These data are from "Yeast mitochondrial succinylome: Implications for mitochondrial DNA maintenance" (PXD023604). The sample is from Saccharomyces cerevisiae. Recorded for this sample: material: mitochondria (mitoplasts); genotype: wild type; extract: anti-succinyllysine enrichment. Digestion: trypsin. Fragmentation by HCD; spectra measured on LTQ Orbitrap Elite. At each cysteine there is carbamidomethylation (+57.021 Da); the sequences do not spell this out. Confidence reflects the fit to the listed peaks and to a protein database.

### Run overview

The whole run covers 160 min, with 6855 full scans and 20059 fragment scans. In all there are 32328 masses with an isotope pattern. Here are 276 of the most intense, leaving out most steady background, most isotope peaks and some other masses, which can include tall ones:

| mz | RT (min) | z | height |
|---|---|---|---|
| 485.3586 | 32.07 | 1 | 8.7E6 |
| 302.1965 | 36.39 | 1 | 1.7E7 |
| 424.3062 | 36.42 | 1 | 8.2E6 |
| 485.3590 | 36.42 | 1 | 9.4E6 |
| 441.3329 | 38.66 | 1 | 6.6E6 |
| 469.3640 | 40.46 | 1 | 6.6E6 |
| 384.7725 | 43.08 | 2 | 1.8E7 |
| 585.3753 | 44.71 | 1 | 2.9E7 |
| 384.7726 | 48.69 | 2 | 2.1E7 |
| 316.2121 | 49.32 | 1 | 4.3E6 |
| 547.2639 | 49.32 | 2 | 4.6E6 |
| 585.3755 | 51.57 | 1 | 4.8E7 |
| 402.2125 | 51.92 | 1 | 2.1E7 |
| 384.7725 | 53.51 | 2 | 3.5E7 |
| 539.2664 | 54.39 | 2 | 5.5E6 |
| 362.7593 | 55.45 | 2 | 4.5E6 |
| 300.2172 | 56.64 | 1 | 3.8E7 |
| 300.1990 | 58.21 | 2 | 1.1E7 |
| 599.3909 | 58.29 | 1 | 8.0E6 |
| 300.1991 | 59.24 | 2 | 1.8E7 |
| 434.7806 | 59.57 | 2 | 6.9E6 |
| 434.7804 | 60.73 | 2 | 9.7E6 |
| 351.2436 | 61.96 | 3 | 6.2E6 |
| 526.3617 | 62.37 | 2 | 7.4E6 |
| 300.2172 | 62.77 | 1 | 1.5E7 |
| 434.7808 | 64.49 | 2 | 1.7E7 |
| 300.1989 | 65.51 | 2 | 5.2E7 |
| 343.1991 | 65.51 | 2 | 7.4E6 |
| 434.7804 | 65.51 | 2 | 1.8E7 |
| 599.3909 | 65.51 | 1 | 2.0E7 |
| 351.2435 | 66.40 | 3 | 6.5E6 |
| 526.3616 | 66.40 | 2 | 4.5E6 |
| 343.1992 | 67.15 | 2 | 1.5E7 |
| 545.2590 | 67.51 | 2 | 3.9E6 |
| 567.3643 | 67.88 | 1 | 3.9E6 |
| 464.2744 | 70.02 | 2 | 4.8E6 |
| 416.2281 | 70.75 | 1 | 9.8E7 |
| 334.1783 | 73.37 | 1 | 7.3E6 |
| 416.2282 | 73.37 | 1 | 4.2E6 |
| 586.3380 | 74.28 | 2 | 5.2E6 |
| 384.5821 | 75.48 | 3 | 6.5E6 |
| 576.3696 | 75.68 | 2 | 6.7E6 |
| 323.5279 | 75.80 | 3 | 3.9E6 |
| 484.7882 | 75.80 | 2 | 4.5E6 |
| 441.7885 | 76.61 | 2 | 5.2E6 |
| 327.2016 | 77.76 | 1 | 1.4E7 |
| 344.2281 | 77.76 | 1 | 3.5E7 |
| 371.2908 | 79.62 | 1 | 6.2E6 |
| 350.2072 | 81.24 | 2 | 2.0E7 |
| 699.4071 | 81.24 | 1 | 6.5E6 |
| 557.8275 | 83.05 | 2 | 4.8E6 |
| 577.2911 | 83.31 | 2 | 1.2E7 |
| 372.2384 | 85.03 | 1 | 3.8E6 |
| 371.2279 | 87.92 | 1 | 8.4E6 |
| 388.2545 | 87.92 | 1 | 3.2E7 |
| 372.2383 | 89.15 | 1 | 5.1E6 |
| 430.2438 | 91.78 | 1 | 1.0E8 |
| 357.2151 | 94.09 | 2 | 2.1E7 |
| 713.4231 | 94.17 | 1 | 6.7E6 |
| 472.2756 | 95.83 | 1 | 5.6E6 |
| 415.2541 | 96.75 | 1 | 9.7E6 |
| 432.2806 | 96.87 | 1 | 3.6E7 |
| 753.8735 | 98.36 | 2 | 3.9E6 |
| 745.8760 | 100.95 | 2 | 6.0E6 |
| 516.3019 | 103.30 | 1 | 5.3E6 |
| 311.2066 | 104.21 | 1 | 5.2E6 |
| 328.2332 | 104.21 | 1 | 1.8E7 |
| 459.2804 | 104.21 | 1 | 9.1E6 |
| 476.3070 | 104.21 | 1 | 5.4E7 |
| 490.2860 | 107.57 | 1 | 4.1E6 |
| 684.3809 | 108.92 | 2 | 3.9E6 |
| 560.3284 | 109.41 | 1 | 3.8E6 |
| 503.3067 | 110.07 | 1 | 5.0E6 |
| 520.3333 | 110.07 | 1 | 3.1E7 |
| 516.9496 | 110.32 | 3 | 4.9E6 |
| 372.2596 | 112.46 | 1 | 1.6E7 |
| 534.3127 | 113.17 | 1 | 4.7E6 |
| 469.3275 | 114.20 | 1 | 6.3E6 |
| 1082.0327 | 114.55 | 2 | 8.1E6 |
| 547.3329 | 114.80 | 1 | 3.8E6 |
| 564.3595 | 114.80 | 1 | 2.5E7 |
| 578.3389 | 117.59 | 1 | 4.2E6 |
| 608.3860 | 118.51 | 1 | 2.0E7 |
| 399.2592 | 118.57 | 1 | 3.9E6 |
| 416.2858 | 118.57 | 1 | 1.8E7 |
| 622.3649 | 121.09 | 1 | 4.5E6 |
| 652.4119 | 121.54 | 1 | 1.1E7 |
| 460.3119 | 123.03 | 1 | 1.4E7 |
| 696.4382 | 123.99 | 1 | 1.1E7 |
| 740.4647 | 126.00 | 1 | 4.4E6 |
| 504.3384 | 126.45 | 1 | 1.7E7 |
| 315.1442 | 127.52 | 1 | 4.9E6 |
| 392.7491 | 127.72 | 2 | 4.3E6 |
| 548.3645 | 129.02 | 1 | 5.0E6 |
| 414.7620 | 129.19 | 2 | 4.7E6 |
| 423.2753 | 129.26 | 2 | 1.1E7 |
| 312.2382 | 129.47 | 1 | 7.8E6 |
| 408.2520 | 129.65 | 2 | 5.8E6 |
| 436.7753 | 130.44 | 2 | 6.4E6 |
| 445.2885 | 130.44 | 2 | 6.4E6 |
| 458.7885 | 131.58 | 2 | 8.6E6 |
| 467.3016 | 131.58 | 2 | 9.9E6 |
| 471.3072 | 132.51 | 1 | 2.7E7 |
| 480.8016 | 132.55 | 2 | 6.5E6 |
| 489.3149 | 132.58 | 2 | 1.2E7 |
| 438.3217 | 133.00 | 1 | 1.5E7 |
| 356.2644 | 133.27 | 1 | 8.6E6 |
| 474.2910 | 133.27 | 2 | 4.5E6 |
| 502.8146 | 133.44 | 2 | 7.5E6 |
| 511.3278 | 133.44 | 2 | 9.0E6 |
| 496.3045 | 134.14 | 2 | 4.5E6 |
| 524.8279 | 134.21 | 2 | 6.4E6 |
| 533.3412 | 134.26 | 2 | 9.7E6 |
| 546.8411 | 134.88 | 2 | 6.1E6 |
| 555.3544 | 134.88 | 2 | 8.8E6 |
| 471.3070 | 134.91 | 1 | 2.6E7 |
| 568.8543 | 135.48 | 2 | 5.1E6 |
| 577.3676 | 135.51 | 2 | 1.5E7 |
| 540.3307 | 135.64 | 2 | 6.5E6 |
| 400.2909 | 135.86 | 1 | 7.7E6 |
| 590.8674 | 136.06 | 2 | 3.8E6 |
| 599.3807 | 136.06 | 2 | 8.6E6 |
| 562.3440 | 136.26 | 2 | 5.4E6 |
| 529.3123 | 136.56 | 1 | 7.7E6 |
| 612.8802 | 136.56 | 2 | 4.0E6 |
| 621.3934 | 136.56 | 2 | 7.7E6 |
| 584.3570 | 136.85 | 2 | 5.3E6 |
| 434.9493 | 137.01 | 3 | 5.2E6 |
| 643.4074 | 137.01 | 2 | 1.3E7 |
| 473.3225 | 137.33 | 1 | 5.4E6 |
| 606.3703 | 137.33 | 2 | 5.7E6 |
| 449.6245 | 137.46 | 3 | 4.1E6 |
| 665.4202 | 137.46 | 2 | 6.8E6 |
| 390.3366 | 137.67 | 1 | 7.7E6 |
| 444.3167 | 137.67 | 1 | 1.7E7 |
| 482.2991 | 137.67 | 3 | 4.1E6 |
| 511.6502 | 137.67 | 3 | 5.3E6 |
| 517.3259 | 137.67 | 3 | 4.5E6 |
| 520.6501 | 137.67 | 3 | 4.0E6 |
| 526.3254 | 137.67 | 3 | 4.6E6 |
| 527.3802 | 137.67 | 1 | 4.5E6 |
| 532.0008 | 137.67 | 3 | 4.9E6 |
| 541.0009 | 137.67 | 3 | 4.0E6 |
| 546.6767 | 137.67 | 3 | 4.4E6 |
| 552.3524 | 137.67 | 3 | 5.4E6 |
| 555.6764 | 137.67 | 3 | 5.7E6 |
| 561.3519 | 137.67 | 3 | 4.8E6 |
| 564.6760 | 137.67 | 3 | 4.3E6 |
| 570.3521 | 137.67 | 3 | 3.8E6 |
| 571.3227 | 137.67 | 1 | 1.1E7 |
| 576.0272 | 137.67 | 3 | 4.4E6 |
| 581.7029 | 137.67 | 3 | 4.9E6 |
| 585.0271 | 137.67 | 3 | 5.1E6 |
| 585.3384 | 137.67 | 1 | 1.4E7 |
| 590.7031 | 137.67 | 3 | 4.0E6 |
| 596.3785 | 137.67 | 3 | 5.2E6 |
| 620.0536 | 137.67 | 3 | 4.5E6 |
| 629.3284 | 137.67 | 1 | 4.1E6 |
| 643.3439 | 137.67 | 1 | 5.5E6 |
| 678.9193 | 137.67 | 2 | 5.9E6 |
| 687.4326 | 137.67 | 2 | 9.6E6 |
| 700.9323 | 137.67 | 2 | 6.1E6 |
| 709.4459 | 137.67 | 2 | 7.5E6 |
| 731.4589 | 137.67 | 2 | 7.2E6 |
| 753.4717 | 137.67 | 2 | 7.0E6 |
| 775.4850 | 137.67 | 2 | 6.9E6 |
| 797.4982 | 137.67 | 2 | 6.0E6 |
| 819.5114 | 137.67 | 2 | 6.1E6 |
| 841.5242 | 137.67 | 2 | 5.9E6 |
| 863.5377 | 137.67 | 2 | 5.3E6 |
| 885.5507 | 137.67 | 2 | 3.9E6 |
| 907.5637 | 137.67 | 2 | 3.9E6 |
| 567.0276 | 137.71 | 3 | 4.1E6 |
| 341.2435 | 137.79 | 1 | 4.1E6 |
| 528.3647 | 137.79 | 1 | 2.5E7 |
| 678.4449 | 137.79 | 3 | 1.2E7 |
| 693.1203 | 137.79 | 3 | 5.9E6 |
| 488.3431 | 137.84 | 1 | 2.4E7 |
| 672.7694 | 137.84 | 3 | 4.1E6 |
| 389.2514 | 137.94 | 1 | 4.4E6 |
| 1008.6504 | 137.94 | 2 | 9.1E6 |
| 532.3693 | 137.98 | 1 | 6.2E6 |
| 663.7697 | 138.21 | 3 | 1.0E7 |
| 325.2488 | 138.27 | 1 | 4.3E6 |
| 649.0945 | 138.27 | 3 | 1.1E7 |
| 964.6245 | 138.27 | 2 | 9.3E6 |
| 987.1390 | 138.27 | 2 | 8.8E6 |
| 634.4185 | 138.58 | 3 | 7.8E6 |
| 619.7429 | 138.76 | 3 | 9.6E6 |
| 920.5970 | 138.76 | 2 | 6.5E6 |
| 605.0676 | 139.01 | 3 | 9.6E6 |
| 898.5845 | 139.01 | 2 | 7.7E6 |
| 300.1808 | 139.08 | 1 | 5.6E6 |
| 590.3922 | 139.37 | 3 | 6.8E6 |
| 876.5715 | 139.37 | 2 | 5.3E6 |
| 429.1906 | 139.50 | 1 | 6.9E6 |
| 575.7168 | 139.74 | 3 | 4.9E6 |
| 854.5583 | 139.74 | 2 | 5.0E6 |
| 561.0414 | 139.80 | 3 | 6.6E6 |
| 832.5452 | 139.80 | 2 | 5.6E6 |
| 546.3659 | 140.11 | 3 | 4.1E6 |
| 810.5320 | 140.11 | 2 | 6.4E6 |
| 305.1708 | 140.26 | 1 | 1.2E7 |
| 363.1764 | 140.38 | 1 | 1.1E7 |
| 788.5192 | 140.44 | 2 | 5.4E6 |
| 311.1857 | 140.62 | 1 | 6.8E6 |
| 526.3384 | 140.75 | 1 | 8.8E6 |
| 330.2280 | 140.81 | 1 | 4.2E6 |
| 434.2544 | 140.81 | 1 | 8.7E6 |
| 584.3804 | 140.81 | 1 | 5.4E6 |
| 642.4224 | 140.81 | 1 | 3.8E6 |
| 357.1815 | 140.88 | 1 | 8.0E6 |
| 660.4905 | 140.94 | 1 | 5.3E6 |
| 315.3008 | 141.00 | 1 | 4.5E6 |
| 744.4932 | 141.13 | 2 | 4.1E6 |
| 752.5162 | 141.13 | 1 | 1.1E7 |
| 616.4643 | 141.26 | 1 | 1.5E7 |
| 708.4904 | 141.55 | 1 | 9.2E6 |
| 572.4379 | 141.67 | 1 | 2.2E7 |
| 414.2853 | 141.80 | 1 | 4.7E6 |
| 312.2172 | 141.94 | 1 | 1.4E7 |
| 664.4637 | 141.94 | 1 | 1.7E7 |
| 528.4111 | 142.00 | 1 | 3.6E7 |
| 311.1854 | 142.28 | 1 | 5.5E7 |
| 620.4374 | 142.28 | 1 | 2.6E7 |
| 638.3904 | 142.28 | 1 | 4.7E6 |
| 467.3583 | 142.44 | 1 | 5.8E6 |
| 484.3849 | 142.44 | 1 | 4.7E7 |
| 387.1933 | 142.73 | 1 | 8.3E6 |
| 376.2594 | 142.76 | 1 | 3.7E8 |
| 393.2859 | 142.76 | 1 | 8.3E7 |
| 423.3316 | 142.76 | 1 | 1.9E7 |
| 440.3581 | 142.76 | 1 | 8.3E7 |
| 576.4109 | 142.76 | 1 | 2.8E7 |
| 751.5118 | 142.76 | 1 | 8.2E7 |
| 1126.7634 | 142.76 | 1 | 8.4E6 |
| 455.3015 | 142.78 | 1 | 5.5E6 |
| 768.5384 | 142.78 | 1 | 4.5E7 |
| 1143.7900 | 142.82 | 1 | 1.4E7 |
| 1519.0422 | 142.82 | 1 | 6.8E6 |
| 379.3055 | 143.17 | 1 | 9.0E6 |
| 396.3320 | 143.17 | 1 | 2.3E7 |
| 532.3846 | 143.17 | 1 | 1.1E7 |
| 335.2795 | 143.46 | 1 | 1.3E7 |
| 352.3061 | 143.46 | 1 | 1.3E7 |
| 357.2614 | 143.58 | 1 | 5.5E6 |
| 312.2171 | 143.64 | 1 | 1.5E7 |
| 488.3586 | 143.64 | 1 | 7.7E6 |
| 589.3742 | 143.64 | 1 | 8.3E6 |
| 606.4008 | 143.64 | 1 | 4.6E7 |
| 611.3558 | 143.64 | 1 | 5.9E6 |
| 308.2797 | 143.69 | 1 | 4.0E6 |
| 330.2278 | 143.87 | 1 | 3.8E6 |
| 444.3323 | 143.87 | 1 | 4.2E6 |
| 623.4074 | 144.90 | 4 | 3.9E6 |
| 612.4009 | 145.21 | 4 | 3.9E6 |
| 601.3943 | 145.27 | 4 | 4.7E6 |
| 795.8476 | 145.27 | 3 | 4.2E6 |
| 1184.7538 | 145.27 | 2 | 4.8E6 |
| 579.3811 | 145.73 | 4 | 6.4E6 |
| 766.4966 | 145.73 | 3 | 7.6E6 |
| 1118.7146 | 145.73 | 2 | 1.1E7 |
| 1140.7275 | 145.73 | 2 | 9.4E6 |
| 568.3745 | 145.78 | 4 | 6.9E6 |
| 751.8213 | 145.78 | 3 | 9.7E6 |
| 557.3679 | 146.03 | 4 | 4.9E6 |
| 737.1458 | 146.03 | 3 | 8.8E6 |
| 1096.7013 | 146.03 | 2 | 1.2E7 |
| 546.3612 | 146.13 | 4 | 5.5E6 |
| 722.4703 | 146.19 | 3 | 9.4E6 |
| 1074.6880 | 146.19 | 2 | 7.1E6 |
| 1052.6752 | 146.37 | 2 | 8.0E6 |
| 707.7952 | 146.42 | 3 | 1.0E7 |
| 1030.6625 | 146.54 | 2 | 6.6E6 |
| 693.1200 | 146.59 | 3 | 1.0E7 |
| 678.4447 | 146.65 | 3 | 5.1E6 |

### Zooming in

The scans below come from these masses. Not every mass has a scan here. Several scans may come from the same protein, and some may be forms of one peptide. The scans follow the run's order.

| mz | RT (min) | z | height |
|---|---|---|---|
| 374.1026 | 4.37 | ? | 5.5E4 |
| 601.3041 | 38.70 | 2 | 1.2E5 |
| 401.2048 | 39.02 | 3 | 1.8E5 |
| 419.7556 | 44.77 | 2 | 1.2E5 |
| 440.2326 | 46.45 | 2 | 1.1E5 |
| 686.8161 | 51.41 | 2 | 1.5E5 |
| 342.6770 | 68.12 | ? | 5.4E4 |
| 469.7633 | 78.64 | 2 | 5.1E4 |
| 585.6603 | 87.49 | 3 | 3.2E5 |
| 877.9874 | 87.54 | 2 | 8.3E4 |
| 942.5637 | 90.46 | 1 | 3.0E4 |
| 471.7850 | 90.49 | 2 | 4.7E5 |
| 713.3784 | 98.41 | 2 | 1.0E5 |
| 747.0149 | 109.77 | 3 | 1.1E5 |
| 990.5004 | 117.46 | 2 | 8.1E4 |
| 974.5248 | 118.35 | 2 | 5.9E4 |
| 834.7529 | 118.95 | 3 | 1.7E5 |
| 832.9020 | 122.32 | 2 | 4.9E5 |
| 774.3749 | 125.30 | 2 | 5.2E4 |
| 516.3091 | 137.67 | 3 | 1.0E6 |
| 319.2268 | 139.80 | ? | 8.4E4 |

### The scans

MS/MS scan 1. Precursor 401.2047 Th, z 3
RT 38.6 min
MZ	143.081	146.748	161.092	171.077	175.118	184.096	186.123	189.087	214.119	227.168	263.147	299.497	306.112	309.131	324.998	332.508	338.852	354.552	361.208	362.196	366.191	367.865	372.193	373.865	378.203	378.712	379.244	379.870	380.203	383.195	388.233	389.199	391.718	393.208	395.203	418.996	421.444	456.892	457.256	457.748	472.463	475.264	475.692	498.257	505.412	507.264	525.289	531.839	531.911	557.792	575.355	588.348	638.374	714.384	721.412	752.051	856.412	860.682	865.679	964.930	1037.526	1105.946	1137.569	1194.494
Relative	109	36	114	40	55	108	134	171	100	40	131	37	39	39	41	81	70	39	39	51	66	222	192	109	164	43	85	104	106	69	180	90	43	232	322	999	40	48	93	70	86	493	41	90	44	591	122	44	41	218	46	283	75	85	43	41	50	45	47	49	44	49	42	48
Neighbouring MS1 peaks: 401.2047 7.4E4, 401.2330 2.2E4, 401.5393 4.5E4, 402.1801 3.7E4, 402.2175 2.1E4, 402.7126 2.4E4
Assignment: STK(+100.02)M(+15.99)IHGGVR
ID confidence: almost certain
Protein: Glycerol-3-phosphate dehydrogenase, mitochondrial (GUT2, P32191)
Explained peaks: y1 +R = 175.118; y4 +GGV = 388.233; y5 +H = 525.289; y5²⁺ = 263.147; y6 +I = 638.374; y7²⁺ +M(+15.99) = 393.208; y8²⁺ +K(+100.02) = 507.264; y9²⁺ +T = 557.792; y9³⁺ = 372.193; b2 +ST = 189.087; y7-CH4SO = 721.412; y7-CH4SO²⁺ = 361.208; y8-CH4SO²⁺ = 475.264; b2-H2O = 171.077; a2 = 161.092; a3 = 389.199; parent-CH4SO³⁺ = 379.870; parent-H2O³⁺ = 395.203; int(GGV) = 214.119; parent-CH4SO³⁺ 13C = 380.203

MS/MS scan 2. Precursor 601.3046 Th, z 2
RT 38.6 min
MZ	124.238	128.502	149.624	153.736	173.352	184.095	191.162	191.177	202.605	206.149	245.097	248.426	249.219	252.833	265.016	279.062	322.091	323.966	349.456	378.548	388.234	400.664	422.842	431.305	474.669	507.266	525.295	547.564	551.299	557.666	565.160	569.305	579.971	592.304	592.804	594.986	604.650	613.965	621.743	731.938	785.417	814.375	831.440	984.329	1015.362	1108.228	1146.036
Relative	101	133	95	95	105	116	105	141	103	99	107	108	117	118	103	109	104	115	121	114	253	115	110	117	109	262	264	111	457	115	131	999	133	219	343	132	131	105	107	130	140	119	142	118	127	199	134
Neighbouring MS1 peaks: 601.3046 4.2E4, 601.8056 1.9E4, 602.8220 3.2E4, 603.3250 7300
Same neutral mass as scan 1, in a different charge state and at about the same time. Shared peaks include that scan's y4, y5 and y8²⁺.
Assignment: STK(+100.02)M(+15.99)IHGGVR
ID confidence: highly likely
Protein: Glycerol-3-phosphate dehydrogenase, mitochondrial (GUT2, P32191)
Explained peaks: y4 = 388.234; y5 +H = 525.295; y7 +M(+15.99)I = 785.417; y8²⁺ +K(+100.02) = 507.266; b6 = 814.375; parent-H2O²⁺ = 592.304

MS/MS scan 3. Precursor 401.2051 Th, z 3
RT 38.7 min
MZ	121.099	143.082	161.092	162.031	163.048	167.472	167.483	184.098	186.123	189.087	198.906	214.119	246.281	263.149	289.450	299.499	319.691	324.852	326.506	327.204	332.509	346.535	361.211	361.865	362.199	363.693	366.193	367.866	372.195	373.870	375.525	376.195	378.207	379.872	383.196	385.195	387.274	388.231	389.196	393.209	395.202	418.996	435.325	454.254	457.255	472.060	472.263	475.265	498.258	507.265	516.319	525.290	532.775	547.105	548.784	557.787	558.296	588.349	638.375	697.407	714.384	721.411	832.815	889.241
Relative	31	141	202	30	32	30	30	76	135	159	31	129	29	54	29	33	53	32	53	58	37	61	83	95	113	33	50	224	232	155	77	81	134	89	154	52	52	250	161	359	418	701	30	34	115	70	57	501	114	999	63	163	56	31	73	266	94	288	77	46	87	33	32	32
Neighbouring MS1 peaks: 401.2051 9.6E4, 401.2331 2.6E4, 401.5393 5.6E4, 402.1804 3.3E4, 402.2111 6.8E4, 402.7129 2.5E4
The same neutral mass as scan 2, in a different charge state and at about the same time. Recurring here: scan 2's y4, y5 and y8²⁺.
Assignment: STK(+100.02)M(+15.99)IHGGVR
ID confidence: almost certain
Protein: Glycerol-3-phosphate dehydrogenase, mitochondrial (GUT2, P32191)
Explained peaks: y4 = 388.231; y5 +H = 525.290; y5²⁺ = 263.149; y6 +I = 638.375; y6²⁺ = 319.691; y7²⁺ +M(+15.99) = 393.209; y8²⁺ +K(+100.02) = 507.265; y9²⁺ +T = 557.787; y9³⁺ = 372.195; b2 +ST = 189.087; y7-CH4SO = 721.411; y7-CH4SO²⁺ = 361.211; y8-CH4SO²⁺ = 475.265; y9-H2O²⁺ = 548.784; a2 = 161.092; parent-CH4SO³⁺ = 379.872; parent-H2O³⁺ = 395.202; int(GGV) = 214.119

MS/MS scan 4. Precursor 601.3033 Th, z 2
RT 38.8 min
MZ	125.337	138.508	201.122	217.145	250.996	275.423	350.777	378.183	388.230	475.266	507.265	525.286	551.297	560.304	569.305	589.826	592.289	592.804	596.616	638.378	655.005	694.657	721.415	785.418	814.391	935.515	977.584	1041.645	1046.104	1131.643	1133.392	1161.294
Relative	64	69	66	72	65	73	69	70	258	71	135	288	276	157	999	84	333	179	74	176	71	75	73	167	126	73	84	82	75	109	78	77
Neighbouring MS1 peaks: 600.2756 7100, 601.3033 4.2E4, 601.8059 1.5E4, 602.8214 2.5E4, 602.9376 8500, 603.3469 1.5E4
The same neutral mass as scan 1, in a different charge state and at about the same time. The peaks in common include scan 1's y4, y5, y6 and y8²⁺.
Assignment: STK(+100.02)M(+15.99)IHGGVR
ID confidence: almost certain
Protein: Glycerol-3-phosphate dehydrogenase, mitochondrial (GUT2, P32191)
Explained peaks: y4 = 388.230; y5 +H = 525.286; y6 +I = 638.378; y7 +M(+15.99) = 785.418; y8²⁺ +K(+100.02) = 507.265; b6 = 814.391; y7-CH4SO = 721.415; y8-CH4SO²⁺ = 475.266; parent-CH4SO²⁺ = 569.305; parent-H2O²⁺ = 592.289; parent-NH3²⁺ = 592.804

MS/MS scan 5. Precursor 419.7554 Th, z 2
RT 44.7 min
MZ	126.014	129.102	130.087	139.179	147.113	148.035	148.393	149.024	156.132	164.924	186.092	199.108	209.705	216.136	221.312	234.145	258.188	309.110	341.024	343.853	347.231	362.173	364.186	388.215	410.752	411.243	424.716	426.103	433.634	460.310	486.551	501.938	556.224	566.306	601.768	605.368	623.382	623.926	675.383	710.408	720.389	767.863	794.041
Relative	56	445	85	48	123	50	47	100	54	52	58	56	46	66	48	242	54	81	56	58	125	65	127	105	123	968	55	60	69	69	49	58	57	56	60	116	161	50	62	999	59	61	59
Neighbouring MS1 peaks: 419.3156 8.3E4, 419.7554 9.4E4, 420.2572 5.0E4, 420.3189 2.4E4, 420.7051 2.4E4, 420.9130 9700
Assignment: KSYLLSK
ID confidence: almost certain
Protein: Glycerol-3-phosphate dehydrogenase, mitochondrial (GUT2, P32191)
Explained peaks: y1 +K = 147.113; y2 +S = 234.145; y3 +L = 347.231; y4 +L = 460.310; y5 +Y = 623.382; y6 +S = 710.408; b2 +KS = 216.136; b5 +YLL = 605.368; y1-H2O = 129.102; y1-NH3 = 130.087; b2-NH3 = 199.108; b3-NH3 = 362.173; b6-NH3 = 675.383; parent-H2O²⁺ = 410.752; parent-NH3²⁺ = 411.243; int(SYL) = 364.186

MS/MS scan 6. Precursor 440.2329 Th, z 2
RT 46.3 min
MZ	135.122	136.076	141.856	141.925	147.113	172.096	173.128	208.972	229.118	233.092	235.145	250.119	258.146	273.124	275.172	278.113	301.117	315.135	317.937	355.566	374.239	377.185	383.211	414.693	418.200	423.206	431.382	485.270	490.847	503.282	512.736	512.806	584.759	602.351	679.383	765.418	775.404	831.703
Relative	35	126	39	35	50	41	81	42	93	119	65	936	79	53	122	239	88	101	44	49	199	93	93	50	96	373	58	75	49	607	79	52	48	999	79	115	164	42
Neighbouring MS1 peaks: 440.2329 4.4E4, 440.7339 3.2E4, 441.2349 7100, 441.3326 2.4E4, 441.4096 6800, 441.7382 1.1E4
Assignment: NYVEVQK
ID confidence: almost certain
Protein: Glycerol-3-phosphate dehydrogenase, mitochondrial (GUT2, P32191)
Explained peaks: y1 +K = 147.113; y2 +Q = 275.172; y3 +V = 374.239; y4 +E = 503.282; y5 +V = 602.351; y6 +Y = 765.418; y6²⁺ = 383.211; b2 +NY = 278.113; b3 +V = 377.185; y2-NH3 = 258.146; y4-H2O = 485.270; a2 = 250.119; int(VE) = 229.118; imm(Y) = 136.076

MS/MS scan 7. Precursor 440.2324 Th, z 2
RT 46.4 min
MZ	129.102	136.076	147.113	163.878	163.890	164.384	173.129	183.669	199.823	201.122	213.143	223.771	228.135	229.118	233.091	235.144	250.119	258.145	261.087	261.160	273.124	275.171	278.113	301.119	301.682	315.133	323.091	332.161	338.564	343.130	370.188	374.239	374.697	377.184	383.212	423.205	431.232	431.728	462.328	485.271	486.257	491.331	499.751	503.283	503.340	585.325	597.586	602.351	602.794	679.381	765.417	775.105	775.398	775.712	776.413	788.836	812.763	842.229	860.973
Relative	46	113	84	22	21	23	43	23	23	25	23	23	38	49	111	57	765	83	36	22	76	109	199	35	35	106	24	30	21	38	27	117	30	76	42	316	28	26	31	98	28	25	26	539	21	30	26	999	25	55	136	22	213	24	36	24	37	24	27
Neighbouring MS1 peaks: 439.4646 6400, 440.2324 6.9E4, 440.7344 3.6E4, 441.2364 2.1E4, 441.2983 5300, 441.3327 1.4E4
The same precursor as scan 6 and at about the same time. The peaks in common include that scan's b3, y1, y2, y3, y4, y5, y6 and y6²⁺.
Assignment: NYVEVQK
ID confidence: almost certain
Protein: Glycerol-3-phosphate dehydrogenase, mitochondrial (GUT2, P32191)
Explained peaks: y1 +K = 147.113; y2 +Q = 275.171; y3 +V = 374.239; y4 +E = 503.283; y5 +V = 602.351; y5²⁺ = 301.682; y6 +Y = 765.417; y6²⁺ = 383.212; b2 +NY = 278.113; b3 +V = 377.184; y1-H2O = 129.102; y2-NH3 = 258.145; y4-H2O = 485.271; y4-NH3 = 486.257; y5-NH3 = 585.325; y6-NH3²⁺ = 374.697; b2-NH3 = 261.087; a2 = 250.119; parent-H2O²⁺ = 431.232; int(VE-CO) = 201.122; int(VQ) = 228.135; int(VE) = 229.118; imm(Y) = 136.076

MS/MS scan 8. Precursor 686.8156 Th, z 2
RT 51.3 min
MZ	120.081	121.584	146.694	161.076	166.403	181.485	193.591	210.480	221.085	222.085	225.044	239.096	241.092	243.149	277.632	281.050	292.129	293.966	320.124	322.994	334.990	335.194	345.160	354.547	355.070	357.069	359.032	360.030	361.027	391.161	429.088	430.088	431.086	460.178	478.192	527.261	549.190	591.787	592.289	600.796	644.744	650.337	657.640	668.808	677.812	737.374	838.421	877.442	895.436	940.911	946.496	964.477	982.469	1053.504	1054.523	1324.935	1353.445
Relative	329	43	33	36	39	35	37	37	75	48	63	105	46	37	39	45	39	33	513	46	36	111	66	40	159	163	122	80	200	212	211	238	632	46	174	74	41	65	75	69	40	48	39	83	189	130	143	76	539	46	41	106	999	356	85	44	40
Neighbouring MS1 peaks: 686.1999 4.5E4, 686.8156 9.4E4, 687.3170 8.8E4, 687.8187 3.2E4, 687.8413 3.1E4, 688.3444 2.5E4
Assignment: GDFASGTSSK(+100.02)STK
ID confidence: more likely than not
Other possibilities: GDFASGTSSKSTK(+100.02) (less likely)
Protein: Glycerol-3-phosphate dehydrogenase, mitochondrial (GUT2, P32191)
Explained peaks, taking the likeliest candidate: y3 +STK = 335.194; y5 +SK(+100.02) = 650.337; y6 +S = 737.374; y7 +T = 838.421; y8 +G = 895.436; y9 +S = 982.469; y10 +A = 1053.504; y10²⁺ = 527.261; y11²⁺ +F = 600.796; b3 +GDF = 320.124; b4 +A = 391.161; b5 +S = 478.192; y8-H2O = 877.442; y9-H2O = 964.477; y11-H2O²⁺ = 591.787; y11-NH3²⁺ = 592.289; b5-H2O = 460.178; a3 = 292.129; parent-H2O²⁺ = 677.812; imm(F) = 120.081

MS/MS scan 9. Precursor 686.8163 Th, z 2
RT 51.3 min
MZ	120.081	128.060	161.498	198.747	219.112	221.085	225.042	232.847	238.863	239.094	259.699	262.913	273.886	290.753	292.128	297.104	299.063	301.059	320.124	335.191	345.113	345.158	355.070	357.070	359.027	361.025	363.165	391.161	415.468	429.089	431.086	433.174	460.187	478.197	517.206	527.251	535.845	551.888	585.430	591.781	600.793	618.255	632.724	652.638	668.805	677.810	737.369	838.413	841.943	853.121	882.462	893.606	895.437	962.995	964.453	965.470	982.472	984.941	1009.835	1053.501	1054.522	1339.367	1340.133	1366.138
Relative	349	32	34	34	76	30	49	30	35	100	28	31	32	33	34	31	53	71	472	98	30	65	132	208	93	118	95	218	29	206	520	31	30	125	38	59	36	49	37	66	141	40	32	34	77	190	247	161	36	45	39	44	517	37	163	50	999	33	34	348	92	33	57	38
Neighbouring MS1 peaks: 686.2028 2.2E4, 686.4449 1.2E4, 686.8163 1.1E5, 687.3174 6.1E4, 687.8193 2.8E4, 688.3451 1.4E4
Assignment: GDFASGTSSK(+100.02)STK
ID confidence: more likely than not
Other possibilities: GDFASGTSSKSTK(+100.02) (less likely)
Protein: Glycerol-3-phosphate dehydrogenase, mitochondrial (GUT2, P32191)
Explained peaks, taking the likeliest candidate: y3 +STK = 335.191; y6 +SSK(+100.02) = 737.369; y7 +T = 838.413; y8 +G = 895.437; y9 +S = 982.472; y10 +A = 1053.501; y10²⁺ = 527.251; y11²⁺ +F = 600.793; b3 +GDF = 320.124; b4 +A = 391.161; b5 +S = 478.197; y9-H2O = 964.453; y11-H2O²⁺ = 591.781; b5-H2O = 460.187; b6-H2O = 517.206; b7-H2O = 618.255; a3 = 292.128; a4 = 363.165; parent-H2O²⁺ = 677.810; int(FA) = 219.112; imm(F) = 120.081

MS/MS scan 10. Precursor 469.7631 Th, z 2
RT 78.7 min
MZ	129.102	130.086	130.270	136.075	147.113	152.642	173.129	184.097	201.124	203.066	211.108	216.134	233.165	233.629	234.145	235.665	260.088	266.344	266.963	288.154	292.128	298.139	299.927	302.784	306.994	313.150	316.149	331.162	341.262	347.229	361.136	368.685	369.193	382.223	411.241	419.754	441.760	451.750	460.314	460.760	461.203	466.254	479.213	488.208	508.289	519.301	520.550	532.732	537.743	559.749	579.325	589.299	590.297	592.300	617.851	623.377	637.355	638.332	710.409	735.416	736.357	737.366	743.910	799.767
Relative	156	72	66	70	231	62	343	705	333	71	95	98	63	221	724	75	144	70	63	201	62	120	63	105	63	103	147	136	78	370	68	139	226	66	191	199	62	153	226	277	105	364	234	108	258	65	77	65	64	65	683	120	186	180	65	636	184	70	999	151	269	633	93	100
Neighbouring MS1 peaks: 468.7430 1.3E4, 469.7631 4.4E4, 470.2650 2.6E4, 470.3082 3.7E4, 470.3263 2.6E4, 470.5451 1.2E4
Against scan 5, this peptide measures about 100.02 Da heavier. Recurring here: that scan's y1, y2, y3, y4, y5 and y6. Moved by the same mass: that scan's b2 to 316.149.
Assignment: K(+100.02)SYLLSK
ID confidence: almost certain
Protein: Glycerol-3-phosphate dehydrogenase, mitochondrial (GUT2, P32191)
Explained peaks: y1 +K = 147.113; y2 +S = 234.145; y3 +L = 347.229; y4 +L = 460.314; y5 +Y = 623.377; y6 +S = 710.409; b2 +K(+100.02)S = 316.149; b3 +Y = 479.213; b4 +L = 592.300; y1-H2O = 129.102; y1-NH3 = 130.086; y2-H2O = 216.134; b2-H2O = 298.139; b3-H2O = 461.203; a1 = 201.124; a2 = 288.154; parent-H2O²⁺ = 460.760; imm(Y) = 136.075

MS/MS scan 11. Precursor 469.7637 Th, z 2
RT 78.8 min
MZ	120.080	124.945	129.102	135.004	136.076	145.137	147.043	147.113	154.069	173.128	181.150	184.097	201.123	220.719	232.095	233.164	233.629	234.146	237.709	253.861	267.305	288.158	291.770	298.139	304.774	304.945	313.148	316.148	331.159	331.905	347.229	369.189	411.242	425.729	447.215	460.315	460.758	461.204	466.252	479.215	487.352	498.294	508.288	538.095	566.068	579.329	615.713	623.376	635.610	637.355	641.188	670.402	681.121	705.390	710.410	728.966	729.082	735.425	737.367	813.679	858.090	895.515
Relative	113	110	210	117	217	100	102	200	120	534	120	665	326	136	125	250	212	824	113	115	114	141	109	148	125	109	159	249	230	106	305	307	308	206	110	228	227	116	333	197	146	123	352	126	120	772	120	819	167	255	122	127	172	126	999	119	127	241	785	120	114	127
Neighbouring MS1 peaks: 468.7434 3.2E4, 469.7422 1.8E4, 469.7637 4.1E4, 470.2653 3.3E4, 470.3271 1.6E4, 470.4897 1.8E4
Same precursor as scan 10 and at about the same time. Shared peaks include that scan's b2, b3, y1, y2, y3, y4, y5 and y6.
Assignment: K(+100.02)SYLLSK
ID confidence: almost certain
Protein: Glycerol-3-phosphate dehydrogenase, mitochondrial (GUT2, P32191)
Explained peaks: y1 +K = 147.113; y2 +S = 234.146; y3 +L = 347.229; y4 +L = 460.315; y5 +Y = 623.376; y6 +S = 710.410; b2 +K(+100.02)S = 316.148; b3 +Y = 479.215; b5 +LL = 705.390; y1-H2O = 129.102; b2-H2O = 298.139; b3-H2O = 461.204; a1 = 201.123; a2 = 288.158; parent-H2O²⁺ = 460.758; imm(Y) = 136.076

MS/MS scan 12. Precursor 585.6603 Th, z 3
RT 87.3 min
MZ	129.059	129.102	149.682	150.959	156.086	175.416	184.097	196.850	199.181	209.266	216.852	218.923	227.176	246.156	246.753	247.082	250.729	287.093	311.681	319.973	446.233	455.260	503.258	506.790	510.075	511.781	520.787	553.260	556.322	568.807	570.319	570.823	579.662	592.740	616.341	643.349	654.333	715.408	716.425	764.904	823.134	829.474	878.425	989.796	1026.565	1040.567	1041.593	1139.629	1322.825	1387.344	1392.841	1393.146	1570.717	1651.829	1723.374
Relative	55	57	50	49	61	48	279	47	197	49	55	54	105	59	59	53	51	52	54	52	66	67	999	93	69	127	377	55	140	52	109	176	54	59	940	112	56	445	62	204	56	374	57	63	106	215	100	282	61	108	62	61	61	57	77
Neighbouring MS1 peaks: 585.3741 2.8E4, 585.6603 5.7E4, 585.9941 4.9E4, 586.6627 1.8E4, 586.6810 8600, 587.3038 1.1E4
Assignment: LIKDPTSGK(+100.02)VIGAEAR
ID confidence: highly likely
Protein: Glycerol-3-phosphate dehydrogenase, mitochondrial (GUT2, P32191)
Explained peaks: y2 +AR = 246.156; y4 +AE = 446.233; y5 +G = 503.258; y6 +I = 616.341; y7 +V = 715.408; y12²⁺ = 643.349; y14²⁺ +KD = 764.904; b2 +LI = 227.176; b9 = 1040.567; b9²⁺ = 520.787; b10 +V = 1139.629; b10²⁺ = 570.319; b9-H2O²⁺ = 511.781; a2 = 199.181; parent-H2O³⁺ = 579.662

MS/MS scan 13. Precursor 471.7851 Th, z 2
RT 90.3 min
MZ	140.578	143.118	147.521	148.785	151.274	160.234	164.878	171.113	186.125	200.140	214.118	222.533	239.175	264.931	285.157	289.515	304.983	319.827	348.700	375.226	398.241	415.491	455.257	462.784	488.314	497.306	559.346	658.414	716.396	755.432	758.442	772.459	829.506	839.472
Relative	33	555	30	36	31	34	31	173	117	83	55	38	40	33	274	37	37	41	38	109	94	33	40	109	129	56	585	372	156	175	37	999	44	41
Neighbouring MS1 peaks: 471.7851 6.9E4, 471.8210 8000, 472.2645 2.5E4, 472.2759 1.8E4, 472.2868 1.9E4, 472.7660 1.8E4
Assignment: GLNVALVEK
ID confidence: almost certain
Protein: Glycerol-3-phosphate dehydrogenase, mitochondrial (GUT2, P32191)
Explained peaks: y3 +VEK = 375.226; y4 +L = 488.314; y5 +A = 559.346; y6 +V = 658.414; y7 +N = 772.459; b2 +GL = 171.113; b3 +N = 285.157; b5 +VA = 455.257; y7-NH3 = 755.432; a2 = 143.118; parent-H2O²⁺ = 462.784; int(NV-CO) = 186.125; int(NV) = 214.118; int(LNVA) = 398.241

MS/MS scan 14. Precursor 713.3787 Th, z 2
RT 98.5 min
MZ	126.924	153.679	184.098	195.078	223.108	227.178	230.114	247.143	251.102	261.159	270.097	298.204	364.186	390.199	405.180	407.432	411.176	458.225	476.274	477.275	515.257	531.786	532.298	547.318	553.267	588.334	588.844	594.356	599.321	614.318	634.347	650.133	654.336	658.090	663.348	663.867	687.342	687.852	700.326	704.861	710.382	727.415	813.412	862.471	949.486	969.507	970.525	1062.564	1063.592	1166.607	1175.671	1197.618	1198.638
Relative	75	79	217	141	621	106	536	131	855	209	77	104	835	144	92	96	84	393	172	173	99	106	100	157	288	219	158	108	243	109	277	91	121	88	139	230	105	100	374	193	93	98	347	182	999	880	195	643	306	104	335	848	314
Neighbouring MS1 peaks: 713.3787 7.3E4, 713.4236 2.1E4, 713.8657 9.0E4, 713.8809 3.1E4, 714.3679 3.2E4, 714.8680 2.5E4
Assignment: SYLLSK(+100.02)SATVEK
ID confidence: almost certain
Protein: Glycerol-3-phosphate dehydrogenase, mitochondrial (GUT2, P32191)
Explained peaks: y4 = 476.274; y5 +A = 547.318; y6 +S = 634.347; y7 +K(+100.02) = 862.471; y8 +S = 949.486; y9 +L = 1062.564; y9²⁺ = 531.786; y10 +L = 1175.671; y10²⁺ = 588.334; b2 +SY = 251.102; b3 +L = 364.186; b4 +L = 477.275; a2 = 223.108; parent-NH3²⁺ = 704.861; int(LL) = 227.178

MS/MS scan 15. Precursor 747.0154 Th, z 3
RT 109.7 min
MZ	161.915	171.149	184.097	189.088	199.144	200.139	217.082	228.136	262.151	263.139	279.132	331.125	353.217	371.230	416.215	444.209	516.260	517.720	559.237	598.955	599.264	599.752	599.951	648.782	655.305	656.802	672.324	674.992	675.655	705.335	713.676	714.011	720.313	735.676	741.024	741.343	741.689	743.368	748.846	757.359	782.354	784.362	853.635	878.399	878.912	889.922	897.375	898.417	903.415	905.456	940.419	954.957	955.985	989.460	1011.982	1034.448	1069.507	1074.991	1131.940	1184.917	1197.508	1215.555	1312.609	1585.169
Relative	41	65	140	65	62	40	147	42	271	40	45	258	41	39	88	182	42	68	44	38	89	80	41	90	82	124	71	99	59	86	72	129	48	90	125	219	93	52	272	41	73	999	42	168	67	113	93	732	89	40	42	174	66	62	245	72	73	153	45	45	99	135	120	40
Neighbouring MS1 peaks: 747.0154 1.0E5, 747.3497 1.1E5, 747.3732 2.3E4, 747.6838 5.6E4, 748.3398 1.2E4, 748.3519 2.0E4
Assignment: TDNLK(+100.02)ASLVYHDGSFNDSR
ID confidence: highly likely
Protein: Glycerol-3-phosphate dehydrogenase, mitochondrial (GUT2, P32191)
Explained peaks: y2 +SR = 262.151; y7 = 782.354; y8 +D = 897.375; y9 +H = 1034.448; y9²⁺ = 517.720; y10 +Y = 1197.508; y11²⁺ +V = 648.782; y12²⁺ +L = 705.335; y13²⁺ +S = 748.846; y14²⁺ +A = 784.362; y15²⁺ +K(+100.02) = 898.417; y16²⁺ +L = 954.957; y17²⁺ +N = 1011.982; y17³⁺ = 674.992; y18²⁺ +D = 1069.507; b2 +TD = 217.082; b3 +N = 331.125; b4 +L = 444.209; b5 +K(+100.02) = 672.324; b6 +A = 743.368; b17²⁺ = 989.460; b5-NH3 = 655.305; a2 = 189.088; a4 = 416.215; parent-H2O³⁺ = 741.024; parent-NH3³⁺ = 741.343; int(NL-CO) = 200.139; int(NL) = 228.136; int(VY) = 263.139; int(ASLV) = 371.230

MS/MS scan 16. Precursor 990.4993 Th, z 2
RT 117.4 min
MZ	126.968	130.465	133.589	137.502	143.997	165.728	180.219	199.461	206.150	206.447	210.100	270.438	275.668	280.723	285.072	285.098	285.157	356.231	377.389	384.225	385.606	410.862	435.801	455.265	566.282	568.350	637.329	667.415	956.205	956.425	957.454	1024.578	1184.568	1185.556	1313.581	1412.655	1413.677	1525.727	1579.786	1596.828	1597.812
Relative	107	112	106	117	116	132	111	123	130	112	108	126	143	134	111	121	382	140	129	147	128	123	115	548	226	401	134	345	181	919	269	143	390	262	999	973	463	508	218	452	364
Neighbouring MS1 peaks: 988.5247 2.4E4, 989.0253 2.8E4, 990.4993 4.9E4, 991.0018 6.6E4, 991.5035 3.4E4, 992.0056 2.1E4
Against scan 13, the neutral mass is about 1037.43 Da heavier. Shared peaks include that scan's b3 and b5. Shifted by that mass: scan 13's y3 to 1412.655 (y13 here), y4 to 1525.727 (y14 here).
Assignment: GLNVALVEK(+100.02)GDFASGTSSK
ID confidence: highly likely
Protein: Glycerol-3-phosphate dehydrogenase, mitochondrial (GUT2, P32191)
Explained peaks: y6 = 566.282; y10 = 956.425; y12 +EK(+100.02) = 1313.581; y13 +V = 1412.655; y14 +L = 1525.727; b3 +GLN = 285.157; b4 +V = 384.225; b5 +A = 455.265; b6 +L = 568.350; b7 +V = 667.415; b9 +EK(+100.02) = 1024.578; a4 = 356.231

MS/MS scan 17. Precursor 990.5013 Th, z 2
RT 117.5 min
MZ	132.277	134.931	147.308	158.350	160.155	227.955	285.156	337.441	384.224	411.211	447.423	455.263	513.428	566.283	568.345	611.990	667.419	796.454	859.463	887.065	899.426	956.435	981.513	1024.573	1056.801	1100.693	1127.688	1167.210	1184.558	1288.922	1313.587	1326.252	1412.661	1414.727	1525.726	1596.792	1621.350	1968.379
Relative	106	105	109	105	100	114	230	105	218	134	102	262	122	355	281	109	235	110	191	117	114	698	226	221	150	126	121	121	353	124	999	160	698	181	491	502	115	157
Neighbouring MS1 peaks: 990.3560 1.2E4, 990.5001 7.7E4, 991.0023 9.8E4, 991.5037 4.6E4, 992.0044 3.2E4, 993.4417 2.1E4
The same precursor as scan 16 and at about the same time. Recurring here: scan 16's b6, b7, b9, y6, y10, y12, y13 and y14.
Assignment: GLNVALVEK(+100.02)GDFASGTSSK
ID confidence: almost certain
Protein: Glycerol-3-phosphate dehydrogenase, mitochondrial (GUT2, P32191)
Explained peaks: y6 = 566.283; y9 +DFA = 899.426; y10 +G = 956.435; y11 +K(+100.02) = 1184.558; y12 +E = 1313.587; y13 +V = 1412.661; y14 +L = 1525.726; y15 +A = 1596.792; b3 +GLN = 285.156; b4 +V = 384.224; b5 +A = 455.263; b6 +L = 568.345; b7 +V = 667.419; b8 +E = 796.454; b9 +K(+100.02) = 1024.573; b13 = 1414.727; parent-H2O²⁺ = 981.513

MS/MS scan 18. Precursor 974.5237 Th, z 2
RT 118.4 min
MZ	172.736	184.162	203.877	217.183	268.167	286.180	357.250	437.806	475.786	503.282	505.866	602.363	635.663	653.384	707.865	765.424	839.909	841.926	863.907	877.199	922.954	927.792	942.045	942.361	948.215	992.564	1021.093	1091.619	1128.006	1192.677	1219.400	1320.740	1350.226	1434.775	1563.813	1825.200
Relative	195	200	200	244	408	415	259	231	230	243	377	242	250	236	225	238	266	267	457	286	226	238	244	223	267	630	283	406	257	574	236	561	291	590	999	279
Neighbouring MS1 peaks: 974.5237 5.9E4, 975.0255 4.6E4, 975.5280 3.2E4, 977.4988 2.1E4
Compared with scan 6, this peptide measures about 1068.58 Da heavier. The peaks in common include that scan's y4, y5 and y6.
Assignment: ITAVENGATVLNYVEVQK
ID confidence: highly likely
Protein: Glycerol-3-phosphate dehydrogenase, mitochondrial (GUT2, P32191)
Explained peaks: y4 = 503.282; y5 +V = 602.363; y6 +Y = 765.424; y8 +LN = 992.564; y9 +V = 1091.619; y10 +T = 1192.677; y12 +GA = 1320.740; y13 +N = 1434.775; y14 +E = 1563.813; b3 +ITA = 286.180; b3-H2O = 268.167

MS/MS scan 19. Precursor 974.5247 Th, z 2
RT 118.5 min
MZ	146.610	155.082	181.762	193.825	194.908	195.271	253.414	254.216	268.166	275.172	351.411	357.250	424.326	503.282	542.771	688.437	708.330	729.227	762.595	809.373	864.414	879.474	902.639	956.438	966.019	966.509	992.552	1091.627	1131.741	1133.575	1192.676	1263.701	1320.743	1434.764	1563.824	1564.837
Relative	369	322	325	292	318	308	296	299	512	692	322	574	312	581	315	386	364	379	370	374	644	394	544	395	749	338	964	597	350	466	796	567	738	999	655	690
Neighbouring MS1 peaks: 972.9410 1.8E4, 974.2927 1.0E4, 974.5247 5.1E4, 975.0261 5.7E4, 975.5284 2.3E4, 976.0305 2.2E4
Same precursor as scan 18 and at about the same time. Shared peaks include scan 18's y4, y8, y9, y10, y12, y13 and y14.
Assignment: ITAVENGATVLNYVEVQK
ID confidence: almost certain
Protein: Glycerol-3-phosphate dehydrogenase, mitochondrial (GUT2, P32191)
Explained peaks: y2 +QK = 275.172; y4 +EV = 503.282; y7 +NYV = 879.474; y8 +L = 992.552; y9 +V = 1091.627; y10 +T = 1192.676; y11 +A = 1263.701; y12 +G = 1320.743; y13 +N = 1434.764; y14 +E = 1563.824; b3-H2O = 268.166; parent-NH3²⁺ = 966.019; y14 13C = 1564.837

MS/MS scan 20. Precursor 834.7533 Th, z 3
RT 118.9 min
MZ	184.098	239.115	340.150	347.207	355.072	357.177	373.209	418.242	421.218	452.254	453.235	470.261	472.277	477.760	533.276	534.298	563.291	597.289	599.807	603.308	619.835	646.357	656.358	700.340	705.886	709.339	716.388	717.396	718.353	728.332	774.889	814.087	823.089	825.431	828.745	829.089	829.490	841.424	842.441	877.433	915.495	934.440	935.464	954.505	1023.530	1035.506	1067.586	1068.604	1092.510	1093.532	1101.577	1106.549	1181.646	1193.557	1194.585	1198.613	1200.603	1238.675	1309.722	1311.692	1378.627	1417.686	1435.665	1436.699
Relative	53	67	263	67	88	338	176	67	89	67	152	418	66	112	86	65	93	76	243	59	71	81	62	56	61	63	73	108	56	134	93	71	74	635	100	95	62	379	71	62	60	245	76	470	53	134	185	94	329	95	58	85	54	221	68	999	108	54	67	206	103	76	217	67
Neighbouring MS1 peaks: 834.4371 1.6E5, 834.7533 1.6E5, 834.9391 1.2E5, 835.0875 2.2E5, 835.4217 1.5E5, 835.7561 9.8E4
Assignment: THQFDVLIIGGGATGTGCALDAATR
ID confidence: almost certain
Protein: Glycerol-3-phosphate dehydrogenase, mitochondrial (GUT2, P32191)
Explained peaks: y3 +ATR = 347.207; y4 +A = 418.242; y5 +D = 533.276; y6 +L = 646.357; y7 +A = 717.396; y8 +C = 877.433; y9 +G = 934.440; y10 +T = 1035.506; y11 +G = 1092.510; y12 +T = 1193.557; y12²⁺ = 597.289; y15 +GGA = 1378.627; y16 +G = 1435.665; y16²⁺ = 718.353; y17²⁺ +I = 774.889; b2 +TH = 239.115; b6 = 728.332; b7 +L = 841.424; b7²⁺ = 421.218; b8 +I = 954.505; b8²⁺ = 477.760; b9 +I = 1067.586; b9²⁺ = 534.298; b11 +GG = 1181.646; b12 +G = 1238.675; b12²⁺ = 619.835; b13 +A = 1309.722; b14²⁺ +T = 705.886; y16-H2O = 1417.686; y16-H2O²⁺ = 709.339; parent-H2O³⁺ = 828.745; parent-NH3³⁺ = 829.089

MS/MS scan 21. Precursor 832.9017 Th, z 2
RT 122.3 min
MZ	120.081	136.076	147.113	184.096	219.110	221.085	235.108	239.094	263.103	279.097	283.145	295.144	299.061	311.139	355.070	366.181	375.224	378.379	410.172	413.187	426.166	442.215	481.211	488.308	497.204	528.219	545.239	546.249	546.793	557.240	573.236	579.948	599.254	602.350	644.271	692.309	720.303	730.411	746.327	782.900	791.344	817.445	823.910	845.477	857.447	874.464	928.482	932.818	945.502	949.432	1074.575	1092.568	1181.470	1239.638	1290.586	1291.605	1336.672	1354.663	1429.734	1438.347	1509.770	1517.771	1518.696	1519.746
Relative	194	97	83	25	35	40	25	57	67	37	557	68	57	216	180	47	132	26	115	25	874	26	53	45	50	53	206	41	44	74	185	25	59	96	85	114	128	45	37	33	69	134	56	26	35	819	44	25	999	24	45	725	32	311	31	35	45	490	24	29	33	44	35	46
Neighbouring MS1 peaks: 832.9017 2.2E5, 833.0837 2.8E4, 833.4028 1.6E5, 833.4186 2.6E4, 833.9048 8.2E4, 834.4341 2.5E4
Assignment: FYDFFAGSQNLK(+100.02)K
ID confidence: almost certain
Protein: Glycerol-3-phosphate dehydrogenase, mitochondrial (GUT2, P32191)
Explained peaks: y1 +K = 147.113; y2 +K(+100.02) = 375.224; y3 +L = 488.308; y4 +N = 602.350; y5 +Q = 730.411; y6 +S = 817.445; y7 +G = 874.464; y8 +A = 945.502; y9 +F = 1092.568; y9²⁺ = 546.793; y10 +F = 1239.638; y11 +D = 1354.663; b2 +FY = 311.139; b3 +D = 426.166; b4 +F = 573.236; b5 +F = 720.303; b6 +A = 791.344; b11 = 1290.586; b12 +K(+100.02) = 1518.696; y7-NH3 = 857.447; y8-NH3 = 928.482; a2 = 283.145; a4 = 545.239; a5 = 692.309; int(DF-CO) = 235.108; int(DF) = 263.103; int(YD) = 279.097; int(FF) = 295.144; int(FFA) = 366.181; int(DFF) = 410.172; int(DFFA) = 481.211; imm(F) = 120.081; imm(Y) = 136.076

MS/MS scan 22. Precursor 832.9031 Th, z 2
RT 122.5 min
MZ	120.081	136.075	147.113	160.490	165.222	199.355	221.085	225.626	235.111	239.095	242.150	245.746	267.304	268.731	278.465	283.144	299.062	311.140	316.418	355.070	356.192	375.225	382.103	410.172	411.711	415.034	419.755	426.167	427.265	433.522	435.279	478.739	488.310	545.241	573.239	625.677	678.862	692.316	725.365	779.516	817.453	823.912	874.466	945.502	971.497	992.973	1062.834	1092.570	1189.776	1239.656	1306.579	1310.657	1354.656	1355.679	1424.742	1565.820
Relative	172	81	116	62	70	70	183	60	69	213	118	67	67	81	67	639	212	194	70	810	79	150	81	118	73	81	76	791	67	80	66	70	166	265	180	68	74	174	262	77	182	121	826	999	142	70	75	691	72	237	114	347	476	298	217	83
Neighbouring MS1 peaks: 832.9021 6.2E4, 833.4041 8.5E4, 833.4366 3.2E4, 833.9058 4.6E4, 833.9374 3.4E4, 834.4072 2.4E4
The same precursor as scan 21 and at about the same time. The peaks in common include that scan's b4, y1, y2, y3, y7, y8, y9 and y11.
Assignment: FYDFFAGSQNLK(+100.02)K
ID confidence: highly likely
Protein: Glycerol-3-phosphate dehydrogenase, mitochondrial (GUT2, P32191)
Explained peaks: y1 +K = 147.113; y2 +K(+100.02) = 375.225; y3 +L = 488.310; y7 = 874.466; y8 +A = 945.502; y9 +F = 1092.570; y11 +DF = 1354.656; b2 +FY = 311.140; b3 +D = 426.167; b4 +F = 573.239; a2 = 283.144; a4 = 545.241; int(QNL) = 356.192; int(DFF) = 410.172; imm(F) = 120.081; imm(Y) = 136.075

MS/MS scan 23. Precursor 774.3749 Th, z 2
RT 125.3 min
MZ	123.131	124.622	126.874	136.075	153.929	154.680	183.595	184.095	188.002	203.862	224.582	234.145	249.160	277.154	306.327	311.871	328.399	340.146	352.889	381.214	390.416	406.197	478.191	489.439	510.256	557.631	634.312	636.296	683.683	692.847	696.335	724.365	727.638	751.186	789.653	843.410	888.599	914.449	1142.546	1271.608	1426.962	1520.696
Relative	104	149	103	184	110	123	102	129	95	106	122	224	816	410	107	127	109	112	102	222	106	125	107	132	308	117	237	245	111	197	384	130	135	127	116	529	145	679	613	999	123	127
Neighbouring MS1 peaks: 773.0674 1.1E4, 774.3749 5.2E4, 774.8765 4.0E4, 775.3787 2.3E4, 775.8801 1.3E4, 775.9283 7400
Assignment: YLEK(+100.02)AFWEFSK
ID confidence: almost certain
Protein: Glycerol-3-phosphate dehydrogenase, mitochondrial (GUT2, P32191)
Explained peaks: y2 +SK = 234.145; y3 +F = 381.214; y4 +E = 510.256; y5 +W = 696.335; y6 +F = 843.410; y7 +A = 914.449; y8 +K(+100.02) = 1142.546; y9 +E = 1271.608; y9²⁺ = 636.296; y10²⁺ +L = 692.847; b2 +YL = 277.154; b3 +E = 406.197; b4 +K(+100.02) = 634.312; a2 = 249.160; imm(Y) = 136.075

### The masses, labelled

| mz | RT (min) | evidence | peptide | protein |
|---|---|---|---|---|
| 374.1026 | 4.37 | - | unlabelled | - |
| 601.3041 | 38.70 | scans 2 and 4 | STK(+100.02)M(+15.99)IHGGVR | GUT2 |
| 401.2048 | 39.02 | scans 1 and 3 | STK(+100.02)M(+15.99)IHGGVR | GUT2 |
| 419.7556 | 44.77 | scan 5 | KSYLLSK | GUT2 |
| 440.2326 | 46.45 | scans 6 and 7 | NYVEVQK | GUT2 |
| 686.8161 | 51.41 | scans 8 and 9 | GDFASGTSSK(+100.02)STK (site uncertain) | GUT2 |
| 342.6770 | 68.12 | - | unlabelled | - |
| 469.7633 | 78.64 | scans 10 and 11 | K(+100.02)SYLLSK | GUT2 |
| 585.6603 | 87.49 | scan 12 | LIKDPTSGK(+100.02)VIGAEAR | GUT2 |
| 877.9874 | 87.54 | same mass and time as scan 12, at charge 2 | LIKDPTSGK(+100.02)VIGAEAR | GUT2 |
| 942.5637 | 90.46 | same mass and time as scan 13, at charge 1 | GLNVALVEK | GUT2 |
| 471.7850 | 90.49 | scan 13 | GLNVALVEK | GUT2 |
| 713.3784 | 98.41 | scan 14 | SYLLSK(+100.02)SATVEK | GUT2 |
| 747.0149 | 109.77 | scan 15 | TDNLK(+100.02)ASLVYHDGSFNDSR | GUT2 |
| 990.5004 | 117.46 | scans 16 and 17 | GLNVALVEK(+100.02)GDFASGTSSK | GUT2 |
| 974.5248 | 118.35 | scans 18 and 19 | ITAVENGATVLNYVEVQK | GUT2 |
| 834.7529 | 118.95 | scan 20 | THQFDVLIIGGGATGTGCALDAATR | GUT2 |
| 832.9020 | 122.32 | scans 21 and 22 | FYDFFAGSQNLK(+100.02)K | GUT2 |
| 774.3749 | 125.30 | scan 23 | YLEK(+100.02)AFWEFSK | GUT2 |
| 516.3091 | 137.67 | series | probably an ethoxylated polymer, one of a series 44.026 Da apart in neutral mass | - |
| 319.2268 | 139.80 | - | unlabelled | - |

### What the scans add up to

- Scans 1, 2, 3, 4, 5, 6, 7, 8, 9, 10, 11, 12, 13, 14, 15, 16, 17, 18, 19, 20, 21, 22 and 23: 13 peptides of Glycerol-3-phosphate dehydrogenase, mitochondrial (GUT2, P32191). These scans cover residues 65-129, 177-201, 207-225 and 232-265 of its 649 residues.